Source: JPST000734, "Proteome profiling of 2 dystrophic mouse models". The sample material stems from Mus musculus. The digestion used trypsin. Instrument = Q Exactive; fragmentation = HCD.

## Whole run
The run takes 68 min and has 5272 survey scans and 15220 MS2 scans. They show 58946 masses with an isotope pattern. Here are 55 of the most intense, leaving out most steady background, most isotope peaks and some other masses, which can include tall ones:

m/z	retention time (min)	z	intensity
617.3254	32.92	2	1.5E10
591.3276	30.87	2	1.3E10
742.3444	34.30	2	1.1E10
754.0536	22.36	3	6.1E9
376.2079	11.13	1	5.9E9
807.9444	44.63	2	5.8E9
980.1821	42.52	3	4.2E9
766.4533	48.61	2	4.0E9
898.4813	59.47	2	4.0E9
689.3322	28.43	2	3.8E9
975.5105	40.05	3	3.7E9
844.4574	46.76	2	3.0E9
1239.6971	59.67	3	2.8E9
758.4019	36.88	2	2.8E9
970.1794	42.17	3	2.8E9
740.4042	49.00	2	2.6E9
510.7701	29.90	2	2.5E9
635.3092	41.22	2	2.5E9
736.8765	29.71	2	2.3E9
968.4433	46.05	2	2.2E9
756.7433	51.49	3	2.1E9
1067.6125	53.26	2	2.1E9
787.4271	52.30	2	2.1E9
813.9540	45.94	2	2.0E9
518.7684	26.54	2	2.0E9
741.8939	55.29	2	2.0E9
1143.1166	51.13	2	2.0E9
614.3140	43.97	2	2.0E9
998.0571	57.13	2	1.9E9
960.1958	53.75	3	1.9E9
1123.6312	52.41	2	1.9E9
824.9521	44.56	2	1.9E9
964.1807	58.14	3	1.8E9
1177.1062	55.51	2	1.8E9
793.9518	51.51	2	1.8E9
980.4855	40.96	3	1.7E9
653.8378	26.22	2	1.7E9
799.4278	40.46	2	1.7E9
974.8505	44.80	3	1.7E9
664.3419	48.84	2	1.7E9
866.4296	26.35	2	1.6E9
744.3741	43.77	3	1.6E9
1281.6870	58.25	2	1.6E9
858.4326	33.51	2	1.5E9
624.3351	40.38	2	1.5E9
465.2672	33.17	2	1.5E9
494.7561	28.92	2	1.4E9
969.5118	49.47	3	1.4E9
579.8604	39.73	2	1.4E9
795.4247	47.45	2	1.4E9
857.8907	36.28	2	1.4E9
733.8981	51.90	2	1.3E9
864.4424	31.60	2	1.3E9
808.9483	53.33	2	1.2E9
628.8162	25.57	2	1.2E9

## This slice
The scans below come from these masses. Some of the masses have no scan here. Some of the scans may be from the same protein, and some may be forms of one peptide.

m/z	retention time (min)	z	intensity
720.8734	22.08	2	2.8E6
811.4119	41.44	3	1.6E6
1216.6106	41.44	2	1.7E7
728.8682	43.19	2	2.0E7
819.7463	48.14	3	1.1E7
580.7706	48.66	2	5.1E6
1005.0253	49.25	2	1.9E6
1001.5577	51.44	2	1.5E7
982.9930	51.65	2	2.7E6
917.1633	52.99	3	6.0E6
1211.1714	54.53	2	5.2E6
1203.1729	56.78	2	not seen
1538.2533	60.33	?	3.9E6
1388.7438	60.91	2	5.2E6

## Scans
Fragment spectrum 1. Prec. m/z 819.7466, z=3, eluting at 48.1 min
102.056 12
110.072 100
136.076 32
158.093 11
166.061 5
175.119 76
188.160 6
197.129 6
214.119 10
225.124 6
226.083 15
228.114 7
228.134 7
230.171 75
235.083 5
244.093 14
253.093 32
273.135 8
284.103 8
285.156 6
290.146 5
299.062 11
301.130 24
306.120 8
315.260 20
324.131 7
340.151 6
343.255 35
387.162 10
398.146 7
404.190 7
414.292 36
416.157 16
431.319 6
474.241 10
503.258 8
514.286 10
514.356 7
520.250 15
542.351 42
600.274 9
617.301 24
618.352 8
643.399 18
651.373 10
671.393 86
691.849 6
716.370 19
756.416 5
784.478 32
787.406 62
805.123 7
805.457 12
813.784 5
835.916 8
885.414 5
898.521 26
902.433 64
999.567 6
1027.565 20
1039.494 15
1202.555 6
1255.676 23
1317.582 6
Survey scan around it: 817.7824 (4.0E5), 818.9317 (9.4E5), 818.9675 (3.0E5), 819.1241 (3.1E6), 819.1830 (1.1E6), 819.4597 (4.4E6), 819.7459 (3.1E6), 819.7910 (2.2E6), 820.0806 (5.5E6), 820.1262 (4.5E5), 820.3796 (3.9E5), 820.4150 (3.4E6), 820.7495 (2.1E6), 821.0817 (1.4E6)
Proposed peptides:
1. [TMT6plex]-IAQELNELDYHDAVNVNDR (very strong, 99%)
Ions assigned: 102.056 [imm(E)], 110.072 [imm(H)], 136.076 [imm(Y)], 158.093 [y1-NH3], 175.119 [y1], 214.119 [int VN], 226.083 [int NE-H2O], 228.134 [int LN], 230.171 [whole tag], 244.093 [int NE], 253.093 [int HD], 273.135 [int YH-CO], 285.156 [int AVN], 290.146 [y2], 301.130 [int YH], 315.260 [a1], 324.131 [int HDA], 343.255 [b1], 387.162 [y3-NH3], 404.190 [y3], 414.292 [b2], 416.157 [int DYH], 503.258 [y4], 514.356 [a3], 520.250 [y9++], 542.351 [b3], 600.274 [y5-NH3], 617.301 [y5], 643.399 [a4], 671.393 [b4], 716.370 [y6], 784.478 [b5], 787.406 [y7], 835.916 [b12++], 885.414 [y8-NH3], 898.521 [b6], 902.433 [y8], 999.567 [a7], 1027.565 [b7], 1039.494 [y9], 1202.555 [y10], 1255.676 [b9], 1317.582 [y11]

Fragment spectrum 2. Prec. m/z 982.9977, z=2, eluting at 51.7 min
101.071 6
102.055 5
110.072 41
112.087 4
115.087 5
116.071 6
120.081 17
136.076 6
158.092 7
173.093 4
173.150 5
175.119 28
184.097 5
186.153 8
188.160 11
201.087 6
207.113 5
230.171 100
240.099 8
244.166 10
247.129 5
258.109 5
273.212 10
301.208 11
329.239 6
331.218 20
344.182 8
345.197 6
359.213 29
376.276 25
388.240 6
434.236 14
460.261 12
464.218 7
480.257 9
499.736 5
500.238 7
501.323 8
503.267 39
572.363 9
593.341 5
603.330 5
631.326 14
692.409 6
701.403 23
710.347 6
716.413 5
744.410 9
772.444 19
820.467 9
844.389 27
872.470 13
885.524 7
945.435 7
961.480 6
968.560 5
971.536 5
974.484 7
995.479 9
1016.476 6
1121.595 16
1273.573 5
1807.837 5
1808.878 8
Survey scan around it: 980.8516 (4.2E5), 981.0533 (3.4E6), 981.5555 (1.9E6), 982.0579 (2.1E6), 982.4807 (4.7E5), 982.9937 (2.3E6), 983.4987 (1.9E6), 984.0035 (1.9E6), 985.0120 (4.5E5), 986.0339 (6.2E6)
Proposed peptides:
1. [TMT6plex]-ETADTD[Dehydrated]TAEQVIASFR (weak, 40%)
2. [TMT6plex]-ETAD[Dehydrated]TDTAEQVIASFR (weak, 40%)
3. [TMT6plex]-ETADT[Dehydrated]DTAEQVIASFR (very weak, 5%)
Ions assigned (first sequence): 101.071 [imm(Q)], 102.055 [imm(E)], 112.087 [imm(R-NH3)], 120.081 [imm(F)], 158.092 [y1-NH3], 175.119 [y1], 230.171 [whole tag], 331.218 [a1], 359.213 [b1], 460.261 [b2], 480.257 [y4], 593.341 [y5], 692.409 [y6], 820.467 [y7], 844.389 [b6], 945.435 [b7], 974.484 [precursor-NH3++], 1016.476 [b8], 1121.595 [y10], 1273.573 [b10]

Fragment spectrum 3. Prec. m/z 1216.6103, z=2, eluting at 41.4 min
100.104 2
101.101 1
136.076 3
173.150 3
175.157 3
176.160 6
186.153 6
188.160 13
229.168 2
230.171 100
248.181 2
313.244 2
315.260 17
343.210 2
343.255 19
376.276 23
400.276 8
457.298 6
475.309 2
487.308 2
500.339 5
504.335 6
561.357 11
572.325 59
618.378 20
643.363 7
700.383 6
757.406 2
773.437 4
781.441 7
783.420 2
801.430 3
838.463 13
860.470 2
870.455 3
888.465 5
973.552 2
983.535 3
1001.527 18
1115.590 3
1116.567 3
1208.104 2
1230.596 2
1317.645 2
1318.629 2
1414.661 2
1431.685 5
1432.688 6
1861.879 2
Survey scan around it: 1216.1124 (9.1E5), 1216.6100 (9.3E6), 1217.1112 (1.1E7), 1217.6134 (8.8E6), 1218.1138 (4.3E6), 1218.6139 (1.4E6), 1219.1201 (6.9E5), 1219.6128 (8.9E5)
Proposed peptides:
1. [TMT6plex]-IGGDAGTSLNSNDYGYGGQK[TMT6plex] (very strong, 99%)
Ions assigned: 136.076 [imm(Y)], 230.171 [whole tag], 315.260 [a1], 343.255 [b1], 376.276 [y1], 400.276 [b2], 457.298 [b3], 487.308 [y2-NH3], 504.335 [y2], 561.357 [y3], 572.325 [b4], 618.378 [y4], 643.363 [b5], 700.383 [b6], 773.437 [a7], 781.441 [y5], 783.420 [b7-H2O], 801.430 [b7], 838.463 [y6], 860.470 [a8], 870.455 [b8-H2O], 888.465 [b8], 983.535 [b9-H2O], 1115.590 [b10], 1208.104 [precursor-NH3++], 1230.596 [y9], 1414.661 [b13-NH3], 1431.685 [b13], 1432.688 [b13 isotope]

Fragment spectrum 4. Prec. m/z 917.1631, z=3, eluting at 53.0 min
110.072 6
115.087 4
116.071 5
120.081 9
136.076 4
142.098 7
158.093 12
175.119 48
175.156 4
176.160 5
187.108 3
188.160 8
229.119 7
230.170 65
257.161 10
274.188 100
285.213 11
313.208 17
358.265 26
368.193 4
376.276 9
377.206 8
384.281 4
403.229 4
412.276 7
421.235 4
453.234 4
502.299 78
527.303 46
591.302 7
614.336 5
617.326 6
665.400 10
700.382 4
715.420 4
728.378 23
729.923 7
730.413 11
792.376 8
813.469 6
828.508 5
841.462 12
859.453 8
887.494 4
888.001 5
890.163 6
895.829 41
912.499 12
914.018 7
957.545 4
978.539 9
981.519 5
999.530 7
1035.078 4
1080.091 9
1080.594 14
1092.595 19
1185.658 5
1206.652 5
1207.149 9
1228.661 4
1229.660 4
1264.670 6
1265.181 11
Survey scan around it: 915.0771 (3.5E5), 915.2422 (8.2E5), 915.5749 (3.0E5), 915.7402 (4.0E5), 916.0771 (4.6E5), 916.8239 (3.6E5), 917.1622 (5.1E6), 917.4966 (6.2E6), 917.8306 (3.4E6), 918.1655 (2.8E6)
Proposed peptides:
1. [TMT6plex]-M[Oxidation]VN[Deamidated]SNLASVEELK[TMT6plex]EIDVEVR (strong, 95%)
Ions assigned: 158.093 [y1-NH3], 175.119 [y1], 187.108 [int SV], 229.119 [int VE], 230.170 [whole tag], 257.161 [y2-NH3], 274.188 [y2], 377.206 [b1], 403.229 [y3], 412.276 [b2-CH4SO], 502.299 [y4], 527.303 [b3-CH4SO], 591.302 [b3], 614.336 [b4-CH4SO], 617.326 [y5], 665.400 [y9++], 715.420 [int K[TMT6plex]EID], 728.378 [b5-CH4SO], 729.923 [y10++], 730.413 [y6], 792.376 [b5], 841.462 [b6-CH4SO], 859.453 [y7], 887.494 [y13++], 888.001 [y13++ isotope], 895.829 [precursor-CH4SO+++], 912.499 [b7-CH4SO], 999.530 [b8-CH4SO], 1080.091 [y17++], 1080.594 [y17++ isotope]

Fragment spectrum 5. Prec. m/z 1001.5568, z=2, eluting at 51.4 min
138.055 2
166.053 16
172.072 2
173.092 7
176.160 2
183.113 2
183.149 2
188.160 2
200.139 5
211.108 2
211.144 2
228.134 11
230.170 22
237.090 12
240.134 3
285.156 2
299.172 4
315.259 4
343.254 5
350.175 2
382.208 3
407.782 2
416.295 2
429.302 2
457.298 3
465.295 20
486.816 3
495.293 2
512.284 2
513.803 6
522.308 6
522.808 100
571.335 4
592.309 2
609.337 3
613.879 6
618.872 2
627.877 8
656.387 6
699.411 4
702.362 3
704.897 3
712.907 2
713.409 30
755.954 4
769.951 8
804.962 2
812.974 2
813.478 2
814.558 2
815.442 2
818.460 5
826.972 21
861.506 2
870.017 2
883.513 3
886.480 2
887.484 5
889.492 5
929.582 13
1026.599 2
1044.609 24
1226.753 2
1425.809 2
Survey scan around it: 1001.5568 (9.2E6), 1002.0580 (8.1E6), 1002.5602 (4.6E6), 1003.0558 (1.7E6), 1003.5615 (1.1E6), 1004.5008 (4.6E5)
Proposed peptides:
1. [TMT6plex]-LNK[TMT6plex]DDPIGNINLAM[Oxidation] (very strong, 99%)
Ions assigned: 166.053 [y1], 173.092 [y2-CH4SO], 230.170 [whole tag], 237.090 [y2], 285.156 [int IGN], 299.172 [int NLA], 315.259 [a1], 343.254 [b1], 350.175 [y3], 382.208 [int PIGN], 429.302 [a2], 457.298 [b2], 495.293 [int PIGNI], 609.337 [int PIGNIN], 618.872 [b7-H2O++], 627.877 [b7++], 656.387 [b8++], 702.362 [int NK[TMT6plex]DD], 704.897 [b9-NH3++], 713.409 [b9++], 769.951 [b10++], 814.558 [b3], 818.460 [b11-NH3++], 826.972 [b11++], 883.513 [b12++], 929.582 [b4], 1026.599 [b5-H2O], 1044.609 [b5], 1425.809 [b9]

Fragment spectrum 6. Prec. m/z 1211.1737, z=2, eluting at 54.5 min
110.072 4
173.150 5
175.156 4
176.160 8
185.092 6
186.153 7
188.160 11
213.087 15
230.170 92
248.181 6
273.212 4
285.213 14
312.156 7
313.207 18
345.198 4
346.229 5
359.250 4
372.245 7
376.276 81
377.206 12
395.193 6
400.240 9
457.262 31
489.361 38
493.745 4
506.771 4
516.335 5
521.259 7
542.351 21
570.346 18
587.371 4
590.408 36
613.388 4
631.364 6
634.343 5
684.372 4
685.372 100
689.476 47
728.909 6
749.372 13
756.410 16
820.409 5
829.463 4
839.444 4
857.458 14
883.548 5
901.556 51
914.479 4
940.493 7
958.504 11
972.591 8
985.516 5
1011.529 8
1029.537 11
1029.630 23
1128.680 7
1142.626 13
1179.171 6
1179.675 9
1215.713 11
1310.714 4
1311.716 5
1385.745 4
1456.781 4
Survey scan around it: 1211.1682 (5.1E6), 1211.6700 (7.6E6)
Proposed peptides:
1. [TMT6plex]-M[Oxidation]SGIDATTALSVGAPDVTLK[TMT6plex] (very strong, 99%)
Ions assigned: 230.170 [whole tag], 312.156 [int PDV], 359.250 [y1-NH3], 376.276 [y1], 377.206 [b1], 400.240 [b2-CH4SO], 457.262 [b3-CH4SO], 489.361 [y2], 521.259 [b3], 570.346 [b4-CH4SO], 590.408 [y3], 634.343 [b4], 685.372 [b5-CH4SO], 689.476 [y4], 749.372 [b5], 756.410 [b6-CH4SO], 820.409 [b6], 857.458 [b7-CH4SO], 883.548 [y6-H2O], 901.556 [y6], 958.504 [b8-CH4SO], 972.591 [y7], 1029.537 [b9-CH4SO], 1128.680 [y9], 1142.626 [b10-CH4SO], 1179.171 [precursor-CH4SO++], 1179.675 [precursor-CH4SO++ isotope], 1215.713 [y10], 1385.745 [b13-CH4SO], 1456.781 [b14-CH4SO]

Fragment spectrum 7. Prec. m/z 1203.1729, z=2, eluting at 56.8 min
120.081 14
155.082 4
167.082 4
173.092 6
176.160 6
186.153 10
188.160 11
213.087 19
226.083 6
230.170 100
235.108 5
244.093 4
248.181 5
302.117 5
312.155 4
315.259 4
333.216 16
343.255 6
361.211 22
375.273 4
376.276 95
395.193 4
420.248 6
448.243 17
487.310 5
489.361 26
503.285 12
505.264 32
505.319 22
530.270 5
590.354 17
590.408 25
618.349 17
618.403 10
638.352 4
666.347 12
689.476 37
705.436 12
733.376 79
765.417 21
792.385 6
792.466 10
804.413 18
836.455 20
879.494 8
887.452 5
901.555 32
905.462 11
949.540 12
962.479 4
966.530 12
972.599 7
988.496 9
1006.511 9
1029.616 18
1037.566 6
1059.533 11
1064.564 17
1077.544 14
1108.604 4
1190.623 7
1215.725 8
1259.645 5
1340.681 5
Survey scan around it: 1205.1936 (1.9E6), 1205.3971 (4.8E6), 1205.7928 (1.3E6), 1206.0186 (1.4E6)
Compared with scan 6, this peptide measures about 16.00 Da lighter. Shared peaks include scan 6's y1, y2, y3, y4, y6, y7 and y10. Shifted by that mass: that scan's b1 to 361.211, b3 to 505.264, b4 to 618.349, b5 to 733.376, b6 to 804.413.
Proposed peptides:
1. [TMT6plex]-MSGIDATTALSVGAPDVTLK[TMT6plex] (very strong, 99%)
Ions assigned: 155.082 [int AT-H2O], 173.092 [int AT], 213.087 [int PD], 230.170 [whole tag], 312.155 [int PDV], 333.216 [a1], 361.211 [b1], 376.276 [y1], 420.248 [a2], 448.243 [b2], 489.361 [y2], 505.264 [b3], 590.354 [a4], 590.408 [y3], 618.349 [b4], 689.476 [y4], 733.376 [b5], 792.466 [y14-H2O++], 804.413 [b6], 887.452 [b7-H2O], 901.555 [y6], 905.462 [b7], 972.599 [y7], 988.496 [b8-H2O], 1006.511 [b8], 1029.616 [y8], 1059.533 [b9-H2O], 1077.544 [b9], 1190.623 [b10], 1215.725 [y10], 1259.645 [b11-H2O]

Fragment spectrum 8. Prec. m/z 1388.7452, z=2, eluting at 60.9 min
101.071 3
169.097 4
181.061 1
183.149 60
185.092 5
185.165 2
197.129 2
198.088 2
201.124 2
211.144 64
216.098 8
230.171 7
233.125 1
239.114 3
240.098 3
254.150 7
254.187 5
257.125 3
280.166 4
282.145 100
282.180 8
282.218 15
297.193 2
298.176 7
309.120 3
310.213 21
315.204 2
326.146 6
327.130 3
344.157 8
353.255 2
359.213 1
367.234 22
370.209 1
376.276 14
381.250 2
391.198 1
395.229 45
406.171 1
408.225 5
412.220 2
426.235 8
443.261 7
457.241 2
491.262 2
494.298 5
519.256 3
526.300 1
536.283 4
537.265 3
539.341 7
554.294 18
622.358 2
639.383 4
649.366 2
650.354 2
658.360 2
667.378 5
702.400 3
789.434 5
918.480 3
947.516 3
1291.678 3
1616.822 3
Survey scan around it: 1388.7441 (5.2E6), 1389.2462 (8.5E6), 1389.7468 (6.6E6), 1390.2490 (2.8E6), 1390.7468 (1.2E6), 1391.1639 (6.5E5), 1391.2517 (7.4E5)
Proposed peptides:
1. [Acetyl]-AAPLVPLSQQIPGGNPLYESYYK[TMT6plex] (very strong, 99%)
Ions assigned: 101.071 [imm(Q)], 185.092 [b2], 230.171 [whole tag], 254.150 [a3], 280.166 [int PLS-H2O], 282.145 [b3], 282.180 [int APL], 298.176 [int PLS], 310.213 [int PLV], 326.146 [int PGGN], 344.157 [int SQQ], 367.234 [a4], 370.209 [int QQI], 376.276 [y1], 381.250 [int APLV], 395.229 [b4], 426.235 [int PLSQ], 457.241 [int LSQQ], 494.298 [b5], 536.283 [int PGGNPL], 539.341 [y2], 554.294 [int PLSQQ], 667.378 [int PLSQQI], 702.400 [y3], 789.434 [y4], 918.480 [y5], 1291.678 [y8], 1616.822 [y12]

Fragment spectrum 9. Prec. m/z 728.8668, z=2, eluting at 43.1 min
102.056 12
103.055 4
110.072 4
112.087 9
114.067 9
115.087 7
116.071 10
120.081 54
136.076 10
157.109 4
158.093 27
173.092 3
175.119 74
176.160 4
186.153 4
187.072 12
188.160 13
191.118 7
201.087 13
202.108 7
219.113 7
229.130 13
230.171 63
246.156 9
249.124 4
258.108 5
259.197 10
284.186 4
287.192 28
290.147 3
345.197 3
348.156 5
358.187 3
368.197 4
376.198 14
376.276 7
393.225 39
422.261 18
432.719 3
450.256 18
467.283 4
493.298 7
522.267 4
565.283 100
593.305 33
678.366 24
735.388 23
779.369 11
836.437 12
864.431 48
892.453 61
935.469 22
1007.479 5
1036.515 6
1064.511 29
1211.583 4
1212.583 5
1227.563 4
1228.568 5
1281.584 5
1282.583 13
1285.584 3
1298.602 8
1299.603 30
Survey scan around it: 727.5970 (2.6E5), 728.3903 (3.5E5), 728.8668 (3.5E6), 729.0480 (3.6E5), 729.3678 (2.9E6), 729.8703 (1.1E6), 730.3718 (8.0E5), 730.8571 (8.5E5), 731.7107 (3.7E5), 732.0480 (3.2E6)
Proposed peptides:
1. [TMT6plex]-GYDLGEAEFAR (very strong, 99%)
Ions assigned: 102.056 [imm(E)], 112.087 [imm(R-NH3)], 120.081 [imm(F)], 136.076 [imm(Y)], 157.109 [y1-H2O], 158.093 [y1-NH3], 173.092 [int EA-CO], 175.119 [y1], 187.072 [int GE], 191.118 [int FA-CO], 201.087 [int EA], 219.113 [int FA], 229.130 [y2-NH3], 230.171 [whole tag], 246.156 [y2], 258.108 [int GEA], 259.197 [a1], 287.192 [b1], 348.156 [int AEF], 376.198 [y3-NH3], 393.225 [y3], 422.261 [a2], 450.256 [b2], 522.267 [y4], 565.283 [b3], 593.305 [y5], 678.366 [b4], 735.388 [b5], 779.369 [y7], 836.437 [a6], 864.431 [b6], 892.453 [y8], 935.469 [b7], 1007.479 [y9], 1036.515 [a8], 1064.511 [b8], 1211.583 [b9], 1212.583 [b9 isotope]

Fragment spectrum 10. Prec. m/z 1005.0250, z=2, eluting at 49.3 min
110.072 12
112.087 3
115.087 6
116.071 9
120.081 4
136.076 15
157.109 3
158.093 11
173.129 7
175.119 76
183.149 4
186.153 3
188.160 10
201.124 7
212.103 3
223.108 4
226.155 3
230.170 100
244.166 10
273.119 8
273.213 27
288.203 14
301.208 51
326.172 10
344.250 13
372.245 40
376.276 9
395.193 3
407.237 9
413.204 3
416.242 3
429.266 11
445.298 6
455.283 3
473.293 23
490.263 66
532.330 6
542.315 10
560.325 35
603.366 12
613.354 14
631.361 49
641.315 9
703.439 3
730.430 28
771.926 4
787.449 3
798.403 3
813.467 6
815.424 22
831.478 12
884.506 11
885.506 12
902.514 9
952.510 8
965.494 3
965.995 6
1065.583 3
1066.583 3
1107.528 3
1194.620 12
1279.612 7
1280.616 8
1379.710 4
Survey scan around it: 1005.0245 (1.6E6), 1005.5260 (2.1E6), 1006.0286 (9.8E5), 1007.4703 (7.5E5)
Proposed peptides:
1. [TMT6plex]-AATSAVTAYEPLDSLDR (very strong, 99%)
Ions assigned: 112.087 [imm(R-NH3)], 136.076 [imm(Y)], 157.109 [y1-H2O], 158.093 [y1-NH3], 173.129 [int VT-CO], 175.119 [y1], 201.124 [int VT], 230.170 [whole tag], 273.119 [y2-NH3], 273.213 [a1], 301.208 [b1], 326.172 [int PLD], 344.250 [a2], 372.245 [b2], 413.204 [int PLDS], 445.298 [a3], 455.283 [b3-H2O], 473.293 [b3], 490.263 [y4], 532.330 [a4], 542.315 [b4-H2O], 560.325 [b4], 603.366 [a5], 613.354 [b5-H2O], 631.361 [b5], 641.315 [int PLDSLD], 730.430 [b6], 798.403 [y7-NH3], 813.467 [b7-H2O], 815.424 [y7], 831.478 [b7], 884.506 [b8-H2O], 885.506 [b8-H2O isotope], 902.514 [b8], 1065.583 [b9], 1066.583 [b9 isotope], 1107.528 [y9], 1194.620 [b10], 1279.612 [y11], 1280.616 [y11 isotope]

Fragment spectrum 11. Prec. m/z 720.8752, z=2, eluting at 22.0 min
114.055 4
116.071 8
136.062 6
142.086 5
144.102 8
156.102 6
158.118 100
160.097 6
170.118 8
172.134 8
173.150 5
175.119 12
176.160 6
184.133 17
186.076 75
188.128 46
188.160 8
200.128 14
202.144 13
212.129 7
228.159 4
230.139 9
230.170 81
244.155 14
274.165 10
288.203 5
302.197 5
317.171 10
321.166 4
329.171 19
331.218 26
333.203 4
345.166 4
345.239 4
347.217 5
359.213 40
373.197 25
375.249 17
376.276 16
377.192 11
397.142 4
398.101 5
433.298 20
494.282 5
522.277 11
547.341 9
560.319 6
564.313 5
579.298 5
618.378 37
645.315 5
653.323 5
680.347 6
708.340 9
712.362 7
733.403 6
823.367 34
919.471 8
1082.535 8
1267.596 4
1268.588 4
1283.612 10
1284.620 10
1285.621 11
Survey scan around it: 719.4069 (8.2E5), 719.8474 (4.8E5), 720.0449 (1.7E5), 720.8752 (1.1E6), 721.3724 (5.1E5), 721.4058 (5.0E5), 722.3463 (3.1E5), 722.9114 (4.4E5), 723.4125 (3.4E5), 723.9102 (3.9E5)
Proposed peptides:
1. [TMT6plex]-EYGEDANGK[TMT6plex] (very strong, 99%)
Ions assigned: 230.170 [whole tag], 331.218 [a1], 359.213 [b1], 376.276 [y1], 433.298 [y2], 494.282 [a2], 522.277 [b2], 547.341 [y3], 579.298 [b3], 618.378 [y4], 680.347 [a4], 708.340 [b4], 712.362 [precursor-NH3++], 733.403 [y5], 823.367 [b5], 919.471 [y7], 1082.535 [y8]

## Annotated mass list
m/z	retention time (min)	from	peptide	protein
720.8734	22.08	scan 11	[TMT6plex]-EYGEDANGK[TMT6plex]	Carnmt1
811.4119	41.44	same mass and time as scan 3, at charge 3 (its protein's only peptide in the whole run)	[TMT6plex]-IGGDAGTSLNSNDYGYGGQK[TMT6plex]	Fubp1 (rests on one peptide)
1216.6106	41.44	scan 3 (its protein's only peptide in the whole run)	[TMT6plex]-IGGDAGTSLNSNDYGYGGQK[TMT6plex]	Fubp1 (rests on one peptide)
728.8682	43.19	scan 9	[TMT6plex]-GYDLGEAEFAR	Actn2
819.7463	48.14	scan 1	[TMT6plex]-IAQELNELDYHDAVNVNDR	Actn2
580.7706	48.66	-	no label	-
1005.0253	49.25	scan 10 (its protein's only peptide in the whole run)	[TMT6plex]-AATSAVTAYEPLDSLDR	Rbm15 (rests on one peptide)
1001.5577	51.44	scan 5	[TMT6plex]-LNK[TMT6plex]DDPIGNINLAM[Oxidation]	Actn2
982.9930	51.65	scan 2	[TMT6plex]-ETADTD[Dehydrated]TAEQVIASFR (site uncertain)	Actn2
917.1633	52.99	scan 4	[TMT6plex]-M[Oxidation]VN[Deamidated]SNLASVEELK[TMT6plex]EIDVEVR	Pdha1
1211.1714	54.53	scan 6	[TMT6plex]-M[Oxidation]SGIDATTALSVGAPDVTLK[TMT6plex]	Ahnak
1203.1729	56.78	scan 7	[TMT6plex]-MSGIDATTALSVGAPDVTLK[TMT6plex]	Ahnak
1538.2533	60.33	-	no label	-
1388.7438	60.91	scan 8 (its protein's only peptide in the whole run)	[Acetyl]-AAPLVPLSQQIPGGNPLYESYYK[TMT6plex]	Eps15l1 (rests on one peptide)

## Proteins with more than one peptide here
- Scans 1, 2, 5 and 9: 4 peptides of Alpha-actinin-2 (Actn2, Q9JI91). These scans cover residues 203-216, 464-482, 786-796 and 821-836 of its 894 residues.